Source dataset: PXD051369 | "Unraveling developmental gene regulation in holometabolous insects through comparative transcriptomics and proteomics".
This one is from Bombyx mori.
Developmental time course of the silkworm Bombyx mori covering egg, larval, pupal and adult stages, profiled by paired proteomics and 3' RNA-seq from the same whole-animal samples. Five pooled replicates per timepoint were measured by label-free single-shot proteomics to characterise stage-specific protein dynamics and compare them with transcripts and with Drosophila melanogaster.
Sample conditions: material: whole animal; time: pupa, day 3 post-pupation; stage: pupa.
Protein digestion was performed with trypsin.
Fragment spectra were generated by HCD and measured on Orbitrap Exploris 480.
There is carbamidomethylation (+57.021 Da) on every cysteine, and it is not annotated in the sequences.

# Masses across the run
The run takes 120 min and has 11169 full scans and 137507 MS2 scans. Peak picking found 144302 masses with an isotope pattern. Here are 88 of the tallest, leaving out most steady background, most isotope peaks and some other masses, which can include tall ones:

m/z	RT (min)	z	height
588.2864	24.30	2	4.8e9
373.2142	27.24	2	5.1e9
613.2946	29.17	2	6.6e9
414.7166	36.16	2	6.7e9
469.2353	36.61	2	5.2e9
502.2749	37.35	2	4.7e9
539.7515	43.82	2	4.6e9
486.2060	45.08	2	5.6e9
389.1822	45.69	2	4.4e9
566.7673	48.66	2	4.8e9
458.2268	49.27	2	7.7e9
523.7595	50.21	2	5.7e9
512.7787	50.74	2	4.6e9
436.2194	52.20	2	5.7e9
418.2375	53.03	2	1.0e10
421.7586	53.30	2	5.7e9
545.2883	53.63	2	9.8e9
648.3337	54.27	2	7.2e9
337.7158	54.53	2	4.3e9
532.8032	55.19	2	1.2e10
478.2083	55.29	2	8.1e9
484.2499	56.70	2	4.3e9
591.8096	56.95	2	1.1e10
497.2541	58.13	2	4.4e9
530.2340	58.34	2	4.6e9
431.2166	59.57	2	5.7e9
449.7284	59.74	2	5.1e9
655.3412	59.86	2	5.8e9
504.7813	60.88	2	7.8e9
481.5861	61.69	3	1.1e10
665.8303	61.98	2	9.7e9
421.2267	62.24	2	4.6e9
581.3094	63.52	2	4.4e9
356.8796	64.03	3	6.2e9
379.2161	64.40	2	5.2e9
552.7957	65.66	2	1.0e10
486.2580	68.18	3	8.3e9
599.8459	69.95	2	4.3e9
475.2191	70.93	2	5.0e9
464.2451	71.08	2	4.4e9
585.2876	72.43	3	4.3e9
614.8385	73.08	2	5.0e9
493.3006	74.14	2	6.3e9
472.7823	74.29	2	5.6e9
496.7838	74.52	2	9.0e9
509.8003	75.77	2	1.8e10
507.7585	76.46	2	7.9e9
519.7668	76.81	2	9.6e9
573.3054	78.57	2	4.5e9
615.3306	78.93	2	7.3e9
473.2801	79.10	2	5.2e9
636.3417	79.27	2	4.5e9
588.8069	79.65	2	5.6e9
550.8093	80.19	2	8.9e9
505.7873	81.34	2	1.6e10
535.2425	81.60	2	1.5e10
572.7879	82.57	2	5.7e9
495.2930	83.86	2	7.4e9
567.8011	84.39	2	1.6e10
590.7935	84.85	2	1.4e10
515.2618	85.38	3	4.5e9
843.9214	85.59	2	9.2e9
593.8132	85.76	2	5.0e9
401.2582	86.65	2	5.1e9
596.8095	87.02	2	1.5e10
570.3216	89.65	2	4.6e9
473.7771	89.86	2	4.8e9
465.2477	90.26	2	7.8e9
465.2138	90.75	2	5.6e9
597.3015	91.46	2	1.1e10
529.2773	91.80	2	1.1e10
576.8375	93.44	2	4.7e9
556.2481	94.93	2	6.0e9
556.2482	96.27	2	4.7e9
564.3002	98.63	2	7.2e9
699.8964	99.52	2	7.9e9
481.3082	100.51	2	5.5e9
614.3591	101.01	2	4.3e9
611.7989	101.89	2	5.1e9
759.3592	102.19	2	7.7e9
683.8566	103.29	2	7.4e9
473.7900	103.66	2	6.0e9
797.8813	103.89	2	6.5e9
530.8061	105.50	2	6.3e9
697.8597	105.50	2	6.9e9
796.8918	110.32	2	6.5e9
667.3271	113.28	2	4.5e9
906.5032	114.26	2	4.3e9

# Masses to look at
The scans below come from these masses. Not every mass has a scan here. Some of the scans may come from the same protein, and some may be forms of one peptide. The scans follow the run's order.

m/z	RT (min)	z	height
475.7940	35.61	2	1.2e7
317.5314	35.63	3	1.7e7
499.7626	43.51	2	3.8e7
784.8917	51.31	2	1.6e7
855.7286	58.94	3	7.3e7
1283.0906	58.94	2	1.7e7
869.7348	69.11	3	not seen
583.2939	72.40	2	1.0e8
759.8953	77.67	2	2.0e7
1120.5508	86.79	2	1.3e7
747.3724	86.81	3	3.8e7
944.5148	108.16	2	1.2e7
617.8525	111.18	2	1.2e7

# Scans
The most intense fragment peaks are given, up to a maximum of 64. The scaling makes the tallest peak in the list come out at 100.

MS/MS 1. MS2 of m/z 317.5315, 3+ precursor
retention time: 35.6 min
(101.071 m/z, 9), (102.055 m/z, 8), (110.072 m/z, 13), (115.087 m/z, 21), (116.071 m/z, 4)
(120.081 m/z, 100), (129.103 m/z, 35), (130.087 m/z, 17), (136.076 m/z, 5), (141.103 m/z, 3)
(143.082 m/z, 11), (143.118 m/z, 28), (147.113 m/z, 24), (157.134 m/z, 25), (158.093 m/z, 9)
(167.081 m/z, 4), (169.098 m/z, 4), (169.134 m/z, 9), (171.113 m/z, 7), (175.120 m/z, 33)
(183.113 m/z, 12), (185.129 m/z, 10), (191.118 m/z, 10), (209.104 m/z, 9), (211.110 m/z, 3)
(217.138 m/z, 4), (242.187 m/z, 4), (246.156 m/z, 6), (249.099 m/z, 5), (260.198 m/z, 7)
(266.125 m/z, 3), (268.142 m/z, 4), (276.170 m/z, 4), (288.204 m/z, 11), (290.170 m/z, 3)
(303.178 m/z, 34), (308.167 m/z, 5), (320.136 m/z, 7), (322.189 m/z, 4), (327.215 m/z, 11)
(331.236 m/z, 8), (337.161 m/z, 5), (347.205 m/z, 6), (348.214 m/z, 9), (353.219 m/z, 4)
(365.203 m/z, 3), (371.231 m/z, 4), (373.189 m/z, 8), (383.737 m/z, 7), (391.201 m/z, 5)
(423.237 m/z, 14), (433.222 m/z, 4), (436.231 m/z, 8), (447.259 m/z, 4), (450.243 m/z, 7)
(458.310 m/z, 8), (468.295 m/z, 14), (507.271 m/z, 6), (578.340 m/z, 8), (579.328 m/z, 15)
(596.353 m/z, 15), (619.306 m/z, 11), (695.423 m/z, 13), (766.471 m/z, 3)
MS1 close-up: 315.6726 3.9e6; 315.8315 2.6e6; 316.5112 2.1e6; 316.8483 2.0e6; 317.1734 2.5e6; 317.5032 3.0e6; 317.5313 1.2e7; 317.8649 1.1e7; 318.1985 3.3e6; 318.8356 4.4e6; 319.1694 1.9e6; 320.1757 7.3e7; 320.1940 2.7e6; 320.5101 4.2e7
Best hit: LAAVQHALK
Probability: 99%
Alternative assignments: nothing close
Ion assignments: imm Q = 101.07, imm H = 110.07, y1-H2O = 129.10, y1-NH3 = 130.09, y1 = 147.11, a2 = 157.13, b2 = 185.13, y2-H2O = 242.19, y2 = 260.20, y5-NH3 2+ = 290.17, internal HAL = 322.19, y3 = 331.24, internal QHA = 337.16, y6 2+ = 348.21, y7 2+ = 383.74, internal AVQH = 436.23, y4 = 468.30, y5-NH3 = 579.33, y5 = 596.35, y6 = 695.42

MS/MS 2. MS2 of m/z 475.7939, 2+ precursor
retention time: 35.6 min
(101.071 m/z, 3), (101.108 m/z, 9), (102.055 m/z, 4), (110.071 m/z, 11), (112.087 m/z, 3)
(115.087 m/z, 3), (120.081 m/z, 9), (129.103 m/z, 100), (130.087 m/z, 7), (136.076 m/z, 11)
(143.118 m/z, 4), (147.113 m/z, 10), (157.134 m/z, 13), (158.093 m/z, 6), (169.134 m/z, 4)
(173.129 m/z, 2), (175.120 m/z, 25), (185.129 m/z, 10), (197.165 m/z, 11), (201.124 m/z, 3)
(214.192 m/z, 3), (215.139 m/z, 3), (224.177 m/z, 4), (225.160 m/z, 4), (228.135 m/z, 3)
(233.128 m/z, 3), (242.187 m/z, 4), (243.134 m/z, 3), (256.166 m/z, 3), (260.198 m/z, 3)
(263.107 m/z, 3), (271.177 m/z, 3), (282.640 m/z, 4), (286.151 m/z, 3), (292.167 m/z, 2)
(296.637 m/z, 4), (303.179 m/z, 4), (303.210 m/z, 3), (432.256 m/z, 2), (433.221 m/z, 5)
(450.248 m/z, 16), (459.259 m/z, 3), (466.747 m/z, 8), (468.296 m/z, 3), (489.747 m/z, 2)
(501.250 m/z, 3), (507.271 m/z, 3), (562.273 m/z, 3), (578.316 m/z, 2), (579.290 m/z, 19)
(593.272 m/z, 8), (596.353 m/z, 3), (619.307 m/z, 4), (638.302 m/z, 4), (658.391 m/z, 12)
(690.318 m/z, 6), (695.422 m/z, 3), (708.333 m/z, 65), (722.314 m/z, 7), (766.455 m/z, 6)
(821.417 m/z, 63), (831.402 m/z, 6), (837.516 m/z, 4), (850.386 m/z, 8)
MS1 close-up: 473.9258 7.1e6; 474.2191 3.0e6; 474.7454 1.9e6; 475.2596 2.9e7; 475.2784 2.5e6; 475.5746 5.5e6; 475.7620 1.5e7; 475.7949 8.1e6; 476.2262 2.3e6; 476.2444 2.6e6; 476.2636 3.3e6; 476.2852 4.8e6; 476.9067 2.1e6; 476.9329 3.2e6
The same neutral mass as scan 1, at another charge and at about the same time. The peaks in common include that scan's b2, y1, y2, y4, y5 and y6.
Best hit: LAAVQHALK
Probability: 90%
Alternative assignments: nothing close
Ion assignments: imm Q = 101.07, imm K = 101.11, imm H = 110.07, y1-H2O = 129.10, y1-NH3 = 130.09, y1 = 147.11, a2 = 157.13, b2 = 185.13, b3 = 256.17, y2 = 260.20, y4 = 468.30, y5 = 596.35, y6 = 695.42, y7 = 766.46
Likely interfering peptide: KLEEFGAR, 2+, precursor 475.26. Ions: y1 = 175.12, b2 = 242.19, y3 = 303.18, y4 = 450.25, y5 = 579.29, y6 = 708.33, y7 = 821.42

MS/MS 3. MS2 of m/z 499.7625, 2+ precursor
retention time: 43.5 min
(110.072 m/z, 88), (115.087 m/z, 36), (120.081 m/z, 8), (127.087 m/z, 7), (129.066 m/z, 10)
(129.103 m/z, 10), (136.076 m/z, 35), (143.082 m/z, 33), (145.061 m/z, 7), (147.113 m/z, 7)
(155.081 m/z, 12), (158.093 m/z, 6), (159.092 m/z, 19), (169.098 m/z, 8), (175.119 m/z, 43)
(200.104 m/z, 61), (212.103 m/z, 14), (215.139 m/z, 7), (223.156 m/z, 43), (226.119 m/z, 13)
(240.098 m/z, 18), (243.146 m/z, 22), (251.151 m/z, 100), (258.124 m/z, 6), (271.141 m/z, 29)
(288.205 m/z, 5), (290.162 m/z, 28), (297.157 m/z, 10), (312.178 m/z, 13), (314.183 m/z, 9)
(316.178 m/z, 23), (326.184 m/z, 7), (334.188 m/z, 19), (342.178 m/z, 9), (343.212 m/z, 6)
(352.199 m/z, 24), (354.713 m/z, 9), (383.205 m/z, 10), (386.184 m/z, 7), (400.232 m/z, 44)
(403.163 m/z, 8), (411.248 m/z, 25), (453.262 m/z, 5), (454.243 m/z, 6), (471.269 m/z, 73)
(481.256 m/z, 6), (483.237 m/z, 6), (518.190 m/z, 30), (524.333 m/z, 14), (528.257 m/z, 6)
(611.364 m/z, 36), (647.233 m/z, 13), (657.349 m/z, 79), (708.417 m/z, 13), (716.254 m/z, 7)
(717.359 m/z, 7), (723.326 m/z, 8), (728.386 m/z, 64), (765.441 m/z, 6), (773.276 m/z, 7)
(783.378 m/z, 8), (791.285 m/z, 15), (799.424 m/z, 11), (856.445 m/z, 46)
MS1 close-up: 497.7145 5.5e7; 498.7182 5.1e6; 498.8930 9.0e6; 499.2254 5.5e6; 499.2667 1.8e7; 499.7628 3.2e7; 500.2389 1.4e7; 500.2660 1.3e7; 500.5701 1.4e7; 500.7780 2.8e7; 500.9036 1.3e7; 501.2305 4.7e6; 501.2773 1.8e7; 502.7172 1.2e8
Best hit: AAGAAWAGPAR
Probability: 99%
Alternative assignments: nothing close
Ion assignments: a2 = 115.09, internal GP-CO = 127.09, internal AG = 129.07, b2 = 143.08, internal GP = 155.08, y1-NH3 = 158.09, imm W = 159.09, internal PA = 169.10, y1 = 175.12, b3 = 200.10, internal AGP = 226.12, a4 = 243.15, internal AW = 258.12, b4 = 271.14, internal AGPA = 297.16, a5 = 314.18, y3-NH3 = 326.18, b5 = 342.18, y3 = 343.21, y4-NH3 = 383.21, internal GAAW = 386.18, y4 = 400.23, y5-NH3 = 454.24, y5 = 471.27, b6 = 528.26, y6 = 657.35, y7 = 728.39, y8 = 799.42, y9 = 856.45

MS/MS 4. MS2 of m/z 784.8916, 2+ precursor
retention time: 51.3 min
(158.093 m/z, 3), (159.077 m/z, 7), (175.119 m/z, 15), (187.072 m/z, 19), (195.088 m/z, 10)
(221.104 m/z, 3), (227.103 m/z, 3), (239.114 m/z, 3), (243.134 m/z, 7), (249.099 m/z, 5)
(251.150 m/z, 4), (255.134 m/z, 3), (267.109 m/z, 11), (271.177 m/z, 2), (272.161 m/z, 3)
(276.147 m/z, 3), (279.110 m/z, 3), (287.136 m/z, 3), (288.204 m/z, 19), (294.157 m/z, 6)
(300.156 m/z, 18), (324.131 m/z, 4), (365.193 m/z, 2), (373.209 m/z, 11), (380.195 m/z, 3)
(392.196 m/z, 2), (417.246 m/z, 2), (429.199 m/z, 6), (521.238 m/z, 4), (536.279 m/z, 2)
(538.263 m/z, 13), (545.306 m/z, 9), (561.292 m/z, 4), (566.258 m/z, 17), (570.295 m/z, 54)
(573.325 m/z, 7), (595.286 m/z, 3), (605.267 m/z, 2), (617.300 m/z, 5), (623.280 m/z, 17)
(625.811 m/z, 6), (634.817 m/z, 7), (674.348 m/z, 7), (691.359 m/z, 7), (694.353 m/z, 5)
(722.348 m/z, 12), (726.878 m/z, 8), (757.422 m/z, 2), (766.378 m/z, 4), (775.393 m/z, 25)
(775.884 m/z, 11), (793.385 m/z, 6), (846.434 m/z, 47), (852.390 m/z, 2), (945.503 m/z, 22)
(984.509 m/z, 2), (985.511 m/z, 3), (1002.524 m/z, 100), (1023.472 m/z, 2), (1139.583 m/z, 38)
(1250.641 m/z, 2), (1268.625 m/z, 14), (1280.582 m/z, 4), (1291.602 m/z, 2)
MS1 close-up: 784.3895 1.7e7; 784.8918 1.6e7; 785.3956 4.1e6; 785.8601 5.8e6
Best hit: DALEHGVATEQELR with an M+1 precursor
Probability: 99%
Alternative assignments: nothing close
Ion assignments: y1-NH3 = 158.09, a2 = 159.08, y1 = 175.12, b2 = 187.07, internal HG = 195.09, internal EH-CO = 239.11, internal LE = 243.13, internal EH-H2O = 249.10, internal EH = 267.11, y2-NH3 = 271.18, a3 = 272.16, y2 = 288.20, internal HGV = 294.16, b3 = 300.16, internal EHG = 324.13, internal HGVA = 365.19, internal LEH = 380.20, y3 = 417.25, b4 = 429.20, a5 = 538.26, y4 = 545.31, y10-H2O 2+ = 561.29, b5 = 566.26, y10 2+ = 570.30, a6 = 595.29, b6-H2O = 605.27, b6 = 623.28, y11-H2O 2+ = 625.81, y11 2+ = 634.82, y5 = 674.35, y12 2+ = 691.36, a7 = 694.35, b7 = 722.35, y13 2+ = 726.88, y6 = 775.39, precursor-NH3 2+ = 775.88, b8 = 793.39, y7 = 846.43, y8 = 945.50, y9-H2O = 984.51, y9-H2O isotope = 985.51, y9 = 1002.52, b10 = 1023.47, y10 = 1139.58, y11 = 1268.63, b12 = 1280.58

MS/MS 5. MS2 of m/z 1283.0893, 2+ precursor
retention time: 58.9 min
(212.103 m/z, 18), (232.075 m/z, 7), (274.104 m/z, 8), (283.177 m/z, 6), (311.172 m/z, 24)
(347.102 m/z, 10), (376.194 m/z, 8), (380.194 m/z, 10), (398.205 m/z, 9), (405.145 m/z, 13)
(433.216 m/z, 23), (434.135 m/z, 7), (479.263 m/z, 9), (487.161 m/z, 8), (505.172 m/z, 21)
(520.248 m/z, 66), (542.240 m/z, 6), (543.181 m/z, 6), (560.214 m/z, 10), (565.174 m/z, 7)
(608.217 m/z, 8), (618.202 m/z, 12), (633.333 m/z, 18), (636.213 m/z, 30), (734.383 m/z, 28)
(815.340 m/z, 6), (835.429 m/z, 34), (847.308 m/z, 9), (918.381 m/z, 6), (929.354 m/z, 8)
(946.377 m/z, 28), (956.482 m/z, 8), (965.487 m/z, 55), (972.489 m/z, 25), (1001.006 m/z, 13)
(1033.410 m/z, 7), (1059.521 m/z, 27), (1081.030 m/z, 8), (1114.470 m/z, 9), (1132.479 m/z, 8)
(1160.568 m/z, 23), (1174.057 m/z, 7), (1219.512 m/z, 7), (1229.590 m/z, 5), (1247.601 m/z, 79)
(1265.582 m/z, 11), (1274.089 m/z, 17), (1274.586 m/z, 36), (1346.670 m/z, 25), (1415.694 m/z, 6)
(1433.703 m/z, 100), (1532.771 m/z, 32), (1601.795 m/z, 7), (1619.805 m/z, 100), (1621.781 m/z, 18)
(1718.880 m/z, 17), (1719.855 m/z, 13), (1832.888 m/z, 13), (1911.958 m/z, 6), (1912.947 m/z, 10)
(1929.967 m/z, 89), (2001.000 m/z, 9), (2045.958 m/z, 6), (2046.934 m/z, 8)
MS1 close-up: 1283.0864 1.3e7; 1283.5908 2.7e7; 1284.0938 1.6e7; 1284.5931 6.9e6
Best hit: MSGECAPNVSVSVSTSHTTISGGGSR
Probability: 99%
Alternative assignments: nothing close
Ion assignments: internal PN = 212.10, internal CA = 232.08, internal SGE = 274.10, internal PNV = 311.17, internal GEC = 347.10, y4 = 376.19, internal PNVS = 398.21, b4 = 405.15, y5 = 433.22, internal SGEC = 434.14, y6 = 520.25, b5 = 565.17, a6 = 608.22, b6-H2O = 618.20, y7 = 633.33, b6 = 636.21, y8 = 734.38, y9 = 835.43, b8 = 847.31, a9 = 918.38, b9-NH3 = 929.35, b9 = 946.38, y20-H2O 2+ = 956.48, y20 2+ = 965.49, y10 = 972.49, y21 2+ = 1001.01, b10 = 1033.41, y11 = 1059.52, y22 2+ = 1081.03, b11-H2O = 1114.47, b11 = 1132.48, y12 = 1160.57, y24 2+ = 1174.06, b12 = 1219.51, y13-H2O = 1229.59, y13 = 1247.60, precursor-H2O 2+ = 1274.09, precursor-NH3 2+ = 1274.59, y14 = 1346.67, y15-H2O = 1415.69, y15 = 1433.70, y16 = 1532.77, y17-H2O = 1601.80, y17 = 1619.81, y18 = 1718.88, y20-H2O = 1911.96, y20-NH3 = 1912.95, y20 = 1929.97, y21 = 2001.00

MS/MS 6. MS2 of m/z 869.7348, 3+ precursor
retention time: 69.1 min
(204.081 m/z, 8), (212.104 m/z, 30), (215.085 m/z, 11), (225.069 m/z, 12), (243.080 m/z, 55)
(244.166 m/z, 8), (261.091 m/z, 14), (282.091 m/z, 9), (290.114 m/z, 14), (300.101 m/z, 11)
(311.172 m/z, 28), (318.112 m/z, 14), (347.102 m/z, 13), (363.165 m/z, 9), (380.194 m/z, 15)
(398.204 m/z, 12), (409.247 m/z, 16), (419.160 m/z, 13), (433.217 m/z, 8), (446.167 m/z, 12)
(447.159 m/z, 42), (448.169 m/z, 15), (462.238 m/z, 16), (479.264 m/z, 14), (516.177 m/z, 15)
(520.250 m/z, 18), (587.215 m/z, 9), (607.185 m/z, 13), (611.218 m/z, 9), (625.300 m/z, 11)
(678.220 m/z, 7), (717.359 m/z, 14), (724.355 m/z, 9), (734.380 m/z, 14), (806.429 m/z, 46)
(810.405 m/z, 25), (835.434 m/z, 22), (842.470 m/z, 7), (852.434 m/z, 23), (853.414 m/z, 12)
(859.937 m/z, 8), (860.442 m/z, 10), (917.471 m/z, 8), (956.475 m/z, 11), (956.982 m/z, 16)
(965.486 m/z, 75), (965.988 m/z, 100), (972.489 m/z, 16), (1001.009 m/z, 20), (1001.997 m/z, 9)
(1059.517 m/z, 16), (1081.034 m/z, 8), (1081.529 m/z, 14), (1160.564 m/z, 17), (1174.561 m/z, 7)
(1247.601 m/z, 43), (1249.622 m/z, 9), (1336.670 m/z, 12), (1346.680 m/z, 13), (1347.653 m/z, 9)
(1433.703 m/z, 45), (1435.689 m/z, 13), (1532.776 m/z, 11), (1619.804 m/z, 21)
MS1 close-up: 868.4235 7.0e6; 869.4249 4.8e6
Against scan 5, the neutral mass is about 42.02 Da heavier. Recurring here: that scan's y13, y14, y15, y16, y17, y20 2+, y21 2+ and y22 2+. Moved by the same mass: that scan's b4 to 447.16, b5 to 607.19, b6 to 678.22.
Best hit: (+42.01)-MSGECAPNVSVSVSTSHTTISGGGSR
Probability: 90%
Alternative assignments: nothing close
Ion assignments: internal PN = 212.10, b2-H2O = 243.08, b2 = 261.09, a3 = 290.11, b3-H2O = 300.10, internal PNV = 311.17, b3 = 318.11, internal GEC = 347.10, internal PNVS = 398.20, a4 = 419.16, y5 = 433.22, b4 = 447.16, y6 = 520.25, b5 = 607.19, b6 = 678.22, y15 2+ = 717.36, y8 = 734.38, y17 2+ = 810.41, y9 = 835.43, y18 2+ = 859.94, y18 2+ isotope = 860.44, y20-H2O 2+ = 956.48, y20-NH3 2+ = 956.98, y20 2+ = 965.49, y20 2+ isotope = 965.99, y10 = 972.49, y21 2+ = 1001.01, y11 = 1059.52, y22 2+ = 1081.03, y22 2+ isotope = 1081.53, y12 = 1160.56, y13 = 1247.60, y14 = 1346.68, y15 = 1433.70, y16 = 1532.78, y17 = 1619.80

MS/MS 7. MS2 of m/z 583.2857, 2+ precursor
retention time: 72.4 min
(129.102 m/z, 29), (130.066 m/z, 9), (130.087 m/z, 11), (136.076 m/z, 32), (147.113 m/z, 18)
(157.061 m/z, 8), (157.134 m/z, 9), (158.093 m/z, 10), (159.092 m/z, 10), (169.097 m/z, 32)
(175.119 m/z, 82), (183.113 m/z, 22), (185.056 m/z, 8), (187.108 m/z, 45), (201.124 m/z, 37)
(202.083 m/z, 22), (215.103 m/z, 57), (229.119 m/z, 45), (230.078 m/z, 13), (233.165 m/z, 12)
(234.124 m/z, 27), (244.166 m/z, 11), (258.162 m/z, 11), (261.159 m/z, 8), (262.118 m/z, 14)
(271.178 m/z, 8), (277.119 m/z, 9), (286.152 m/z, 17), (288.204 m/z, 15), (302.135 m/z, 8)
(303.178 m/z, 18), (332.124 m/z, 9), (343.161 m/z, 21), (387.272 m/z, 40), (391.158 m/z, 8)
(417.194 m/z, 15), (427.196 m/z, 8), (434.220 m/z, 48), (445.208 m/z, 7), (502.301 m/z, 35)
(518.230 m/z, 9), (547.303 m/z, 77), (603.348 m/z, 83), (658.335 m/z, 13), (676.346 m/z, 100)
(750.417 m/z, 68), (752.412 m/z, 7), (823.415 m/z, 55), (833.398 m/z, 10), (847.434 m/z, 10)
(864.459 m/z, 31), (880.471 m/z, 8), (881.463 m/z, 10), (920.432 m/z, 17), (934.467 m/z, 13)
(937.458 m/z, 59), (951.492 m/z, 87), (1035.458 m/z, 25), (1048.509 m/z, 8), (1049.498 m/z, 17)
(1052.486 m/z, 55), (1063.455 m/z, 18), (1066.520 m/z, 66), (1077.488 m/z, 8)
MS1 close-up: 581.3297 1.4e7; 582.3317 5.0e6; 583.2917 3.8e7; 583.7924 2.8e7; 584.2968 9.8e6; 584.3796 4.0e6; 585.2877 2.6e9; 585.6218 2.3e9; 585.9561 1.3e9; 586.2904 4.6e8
Best hit: LDNFEIMQR
Probability: 99%
Alternative assignments: nothing close
Ion assignments: y1-NH3 = 158.09, y1 = 175.12, a2 = 201.12, internal DN-CO = 202.08, b2 = 229.12, internal DN = 230.08, internal NF-CO = 234.12, internal NF = 262.12, internal FE = 277.12, y2-NH3 = 286.15, y2 = 303.18, b3 = 343.16, y3-NH3 = 417.19, y3 = 434.22, y8-NH3 2+ = 518.23, y4 = 547.30, y5-H2O = 658.34, y5 = 676.35, y6 = 823.42, y7-NH3 = 920.43, y7 = 937.46, y8-NH3 = 1035.46, y8 = 1052.49

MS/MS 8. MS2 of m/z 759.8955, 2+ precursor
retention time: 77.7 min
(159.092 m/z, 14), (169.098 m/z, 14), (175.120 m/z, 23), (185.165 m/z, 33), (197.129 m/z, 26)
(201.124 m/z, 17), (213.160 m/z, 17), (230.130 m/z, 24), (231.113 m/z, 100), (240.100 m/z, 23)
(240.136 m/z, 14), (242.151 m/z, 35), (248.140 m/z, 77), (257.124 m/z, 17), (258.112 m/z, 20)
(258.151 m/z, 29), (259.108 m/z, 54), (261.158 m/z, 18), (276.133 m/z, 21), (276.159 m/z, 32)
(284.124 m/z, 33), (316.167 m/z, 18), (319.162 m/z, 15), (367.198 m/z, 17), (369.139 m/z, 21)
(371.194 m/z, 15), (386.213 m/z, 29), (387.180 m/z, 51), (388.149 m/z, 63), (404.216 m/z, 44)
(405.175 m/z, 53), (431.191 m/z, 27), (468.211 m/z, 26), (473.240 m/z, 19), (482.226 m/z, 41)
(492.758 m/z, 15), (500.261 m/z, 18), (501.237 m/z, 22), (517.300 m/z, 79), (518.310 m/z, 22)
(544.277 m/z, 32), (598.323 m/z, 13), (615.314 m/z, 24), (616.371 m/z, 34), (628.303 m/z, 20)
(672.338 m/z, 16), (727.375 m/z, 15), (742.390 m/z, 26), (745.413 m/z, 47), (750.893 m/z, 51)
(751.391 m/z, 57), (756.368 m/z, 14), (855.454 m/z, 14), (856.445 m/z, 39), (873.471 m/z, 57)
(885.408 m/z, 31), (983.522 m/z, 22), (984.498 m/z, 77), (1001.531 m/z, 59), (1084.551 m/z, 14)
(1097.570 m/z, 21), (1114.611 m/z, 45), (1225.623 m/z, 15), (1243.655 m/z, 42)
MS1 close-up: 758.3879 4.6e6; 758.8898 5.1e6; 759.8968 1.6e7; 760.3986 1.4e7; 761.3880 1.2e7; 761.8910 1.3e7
Best hit: QFEIQQEVLQEK
Probability: 99%
Alternative assignments: nothing close
Ion assignments: internal VL-CO = 185.17, internal VL = 213.16, internal IQ = 242.15, a2 = 248.14, internal QQ = 257.12, b2-NH3 = 259.11, b2 = 276.13, y2 = 276.16, internal EIQ = 371.19, b3-NH3 = 388.15, y3 = 404.22, b3 = 405.18, y8-NH3 2+ = 492.76, b4-NH3 = 501.24, y4 = 517.30, y5 = 616.37, b5-H2O = 628.30, y6 = 745.41, precursor-H2O 2+ = 750.89, precursor-NH3 2+ = 751.39, b6-H2O = 756.37, y7-H2O = 855.45, y7-NH3 = 856.45, y7 = 873.47, b7-H2O = 885.41, y8-H2O = 983.52, b8-H2O = 984.50, y8 = 1001.53, b9-H2O = 1097.57, y9 = 1114.61, b10-H2O = 1225.62, b10 = 1243.66

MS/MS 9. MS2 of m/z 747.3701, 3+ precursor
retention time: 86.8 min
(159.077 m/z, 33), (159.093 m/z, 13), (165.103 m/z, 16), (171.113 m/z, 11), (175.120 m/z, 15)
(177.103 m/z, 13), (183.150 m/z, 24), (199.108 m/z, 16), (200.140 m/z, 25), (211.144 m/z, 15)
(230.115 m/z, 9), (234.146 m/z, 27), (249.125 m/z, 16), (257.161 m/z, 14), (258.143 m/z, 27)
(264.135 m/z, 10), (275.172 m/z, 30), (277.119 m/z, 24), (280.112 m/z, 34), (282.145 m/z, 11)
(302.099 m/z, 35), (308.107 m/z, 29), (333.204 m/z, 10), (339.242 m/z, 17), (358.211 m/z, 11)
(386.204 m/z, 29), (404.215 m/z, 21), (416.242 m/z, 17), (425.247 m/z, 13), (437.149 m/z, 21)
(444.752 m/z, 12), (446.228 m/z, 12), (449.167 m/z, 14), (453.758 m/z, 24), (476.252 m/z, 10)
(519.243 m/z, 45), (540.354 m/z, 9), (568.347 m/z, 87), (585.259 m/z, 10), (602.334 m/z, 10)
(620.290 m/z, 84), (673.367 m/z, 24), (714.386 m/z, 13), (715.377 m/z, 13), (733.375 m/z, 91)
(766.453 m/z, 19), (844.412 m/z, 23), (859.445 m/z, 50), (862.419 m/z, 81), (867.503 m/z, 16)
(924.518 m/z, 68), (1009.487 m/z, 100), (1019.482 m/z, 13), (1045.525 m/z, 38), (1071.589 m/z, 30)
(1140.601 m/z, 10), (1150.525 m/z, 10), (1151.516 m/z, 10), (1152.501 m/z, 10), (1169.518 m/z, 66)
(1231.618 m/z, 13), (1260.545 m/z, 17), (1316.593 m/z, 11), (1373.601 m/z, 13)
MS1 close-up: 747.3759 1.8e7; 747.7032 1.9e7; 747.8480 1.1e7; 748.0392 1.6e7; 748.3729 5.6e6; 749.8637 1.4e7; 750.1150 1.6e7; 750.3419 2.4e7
Best hit: SAAKPIPTTGFCFELTDEQK
Probability: 99%
Alternative assignments: nothing close
Ion assignments: b2 = 159.08, internal PT-CO = 171.11, internal PI-CO = 183.15, internal PT = 199.11, internal AK = 200.14, internal PI = 211.14, b3 = 230.12, internal FE-CO = 249.13, y2-H2O = 257.16, y2-NH3 = 258.14, y2 = 275.17, internal FE = 277.12, internal FC-CO = 280.11, internal FC = 308.11, b7 2+ = 333.20, internal KPI = 339.24, b4 = 358.21, y3-H2O = 386.20, y3 = 404.22, b9-H2O 2+ = 425.25, internal CFE = 437.15, b10-H2O 2+ = 453.76, y4 = 519.24, a6 = 540.35, b6 = 568.35, y9 2+ = 585.26, y5 = 620.29, y6 = 733.38, b8 = 766.45, y7-H2O = 844.41, y7 = 862.42, b9 = 867.50, b10 = 924.52, y8 = 1009.49, b11 = 1071.59, y9-H2O = 1151.52, y9-NH3 = 1152.50, y9 = 1169.52, b12 = 1231.62, y10 = 1316.59, y11 = 1373.60

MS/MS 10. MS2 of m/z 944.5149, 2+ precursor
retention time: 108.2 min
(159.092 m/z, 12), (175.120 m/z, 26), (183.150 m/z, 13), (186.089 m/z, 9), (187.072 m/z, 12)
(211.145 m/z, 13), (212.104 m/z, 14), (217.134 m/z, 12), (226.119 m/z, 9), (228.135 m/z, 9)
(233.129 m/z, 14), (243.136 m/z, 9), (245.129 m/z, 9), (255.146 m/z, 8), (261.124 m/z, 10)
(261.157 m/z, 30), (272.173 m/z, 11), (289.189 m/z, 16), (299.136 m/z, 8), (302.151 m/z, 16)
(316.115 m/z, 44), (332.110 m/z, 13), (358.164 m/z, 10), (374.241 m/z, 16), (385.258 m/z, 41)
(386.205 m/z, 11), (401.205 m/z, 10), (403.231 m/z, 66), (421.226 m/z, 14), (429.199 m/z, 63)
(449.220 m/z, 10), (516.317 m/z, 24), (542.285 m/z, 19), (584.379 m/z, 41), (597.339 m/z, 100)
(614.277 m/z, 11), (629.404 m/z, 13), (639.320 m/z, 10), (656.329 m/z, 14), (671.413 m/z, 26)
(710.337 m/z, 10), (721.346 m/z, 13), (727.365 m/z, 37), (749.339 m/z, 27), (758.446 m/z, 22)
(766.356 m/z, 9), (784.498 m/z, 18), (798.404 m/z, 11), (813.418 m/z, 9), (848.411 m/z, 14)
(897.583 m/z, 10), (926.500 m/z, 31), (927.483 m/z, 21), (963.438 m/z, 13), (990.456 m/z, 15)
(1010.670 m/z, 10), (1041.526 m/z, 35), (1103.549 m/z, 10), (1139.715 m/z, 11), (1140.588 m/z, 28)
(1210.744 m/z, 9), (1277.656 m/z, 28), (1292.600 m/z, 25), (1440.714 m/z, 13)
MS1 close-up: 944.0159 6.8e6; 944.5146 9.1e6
Best hit: YPNSTNAELILSPLLNK with an M+1 precursor
Probability: 99%
Alternative assignments: nothing close
Ion assignments: a2 = 233.13, b2 = 261.12, y2 = 261.16, y3 = 374.24, y5 = 584.38, y6 = 671.41, y7 = 784.50, y8 = 897.58, b9 = 990.46, y9 = 1010.67, b10 = 1103.55, y10 = 1139.72, y11 = 1210.74

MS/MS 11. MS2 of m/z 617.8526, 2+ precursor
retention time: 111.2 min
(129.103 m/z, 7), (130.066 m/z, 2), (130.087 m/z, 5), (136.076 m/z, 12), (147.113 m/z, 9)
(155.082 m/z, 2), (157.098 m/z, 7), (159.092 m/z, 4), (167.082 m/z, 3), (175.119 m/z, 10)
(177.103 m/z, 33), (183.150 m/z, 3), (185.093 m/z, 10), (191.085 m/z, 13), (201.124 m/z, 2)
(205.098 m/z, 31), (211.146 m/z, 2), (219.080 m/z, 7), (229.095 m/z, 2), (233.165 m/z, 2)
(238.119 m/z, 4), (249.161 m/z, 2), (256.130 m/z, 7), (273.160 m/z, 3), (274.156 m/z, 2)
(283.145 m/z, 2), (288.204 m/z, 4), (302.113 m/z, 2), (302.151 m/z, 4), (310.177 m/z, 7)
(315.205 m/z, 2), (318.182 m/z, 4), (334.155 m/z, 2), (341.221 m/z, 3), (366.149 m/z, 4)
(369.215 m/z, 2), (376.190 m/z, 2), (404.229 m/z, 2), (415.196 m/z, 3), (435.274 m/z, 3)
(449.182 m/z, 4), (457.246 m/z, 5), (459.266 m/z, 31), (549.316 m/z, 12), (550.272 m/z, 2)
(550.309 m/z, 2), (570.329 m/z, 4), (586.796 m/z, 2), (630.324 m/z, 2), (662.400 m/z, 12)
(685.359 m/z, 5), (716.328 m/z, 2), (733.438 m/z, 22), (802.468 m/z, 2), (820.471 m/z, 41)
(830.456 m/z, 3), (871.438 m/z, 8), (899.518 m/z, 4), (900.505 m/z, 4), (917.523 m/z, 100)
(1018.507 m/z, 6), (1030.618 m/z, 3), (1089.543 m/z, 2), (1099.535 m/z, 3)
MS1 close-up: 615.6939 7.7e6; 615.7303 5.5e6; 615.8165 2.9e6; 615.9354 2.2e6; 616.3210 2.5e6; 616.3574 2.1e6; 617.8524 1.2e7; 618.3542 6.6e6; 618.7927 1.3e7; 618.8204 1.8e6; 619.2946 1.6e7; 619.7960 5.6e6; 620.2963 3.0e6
Best hit: GFLPSAINFLR
Probability: 99%
Alternative assignments: nothing close
Ion assignments: internal PS-CO = 157.10, internal PS-H2O = 167.08, y1 = 175.12, a2 = 177.10, internal LP-CO = 183.15, internal PS = 185.09, b2 = 205.10, internal LP = 211.15, internal PSA-H2O = 238.12, internal PSA = 256.13, y2 = 288.20, b3 = 318.18, internal LPSA = 369.22, y3 = 435.27, y8 2+ = 459.27, y4 = 549.32, internal PSAINF = 630.32, y5 = 662.40, y6 = 733.44, y7 = 820.47, y8-H2O = 899.52, y8-NH3 = 900.51, y8 = 917.52, y9 = 1030.62
Likely interfering peptide: M(+15.99)AFWDLFYK, 2+, precursor 618.79. Ions: y1 = 147.11, b2 = 219.08, y2 = 310.18, b3 = 366.15, y3 = 457.25, y4 = 570.33, y5 = 685.36, y6 = 871.44, y7 = 1018.51, y8 = 1089.54

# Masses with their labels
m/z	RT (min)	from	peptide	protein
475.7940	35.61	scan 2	LAAVQHALK	MICOS complex subunit MIC60 (A0A8R2M9R1)
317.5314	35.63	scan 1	LAAVQHALK	MICOS complex subunit MIC60 (A0A8R2M9R1)
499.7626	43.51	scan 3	AAGAAWAGPAR	MICOS complex subunit MIC60 (A0A8R2M9R1)
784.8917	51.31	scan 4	DALEHGVATEQELR with an M+1 precursor	MICOS complex subunit MIC60 (A0A8R2M9R1)
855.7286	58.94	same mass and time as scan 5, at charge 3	MSGECAPNVSVSVSTSHTTISGGGSR	KRT1 of Homo sapiens (or a close relative), a contaminant
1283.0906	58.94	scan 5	MSGECAPNVSVSVSTSHTTISGGGSR	KRT1 of Homo sapiens (or a close relative), a contaminant
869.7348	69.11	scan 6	(+42.01)-MSGECAPNVSVSVSTSHTTISGGGSR	KRT1 of Homo sapiens (or a close relative), a contaminant
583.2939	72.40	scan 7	LDNFEIMQR	MICOS complex subunit MIC60 (A0A8R2M9R1)
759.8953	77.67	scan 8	QFEIQQEVLQEK	MICOS complex subunit MIC60 (A0A8R2M9R1)
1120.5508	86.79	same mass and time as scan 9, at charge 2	SAAKPIPTTGFCFELTDEQK	Medium-chain specific acyl-CoA dehydrogenase, mitochondrial (A0A8R2APE9)
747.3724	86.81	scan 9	SAAKPIPTTGFCFELTDEQK	Medium-chain specific acyl-CoA dehydrogenase, mitochondrial (A0A8R2APE9)
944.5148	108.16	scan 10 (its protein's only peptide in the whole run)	YPNSTNAELILSPLLNK with an M+1 precursor	BRISC and BRCA1-A complex member 2 (A0A8R2ATF2) (rests on one peptide)
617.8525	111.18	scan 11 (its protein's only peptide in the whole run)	GFLPSAINFLR	Vesicle transport protein GOT1B (A0A8R1WHF0) (rests on one peptide)

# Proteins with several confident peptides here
- Scans 1, 2, 3, 4, 7 and 8: 5 peptides of MICOS complex subunit MIC60 (A0A8R2M9R1). These scans cover residues 444-455, 493-501, 562-575, 633-641 and 667-677 of its 701 residues.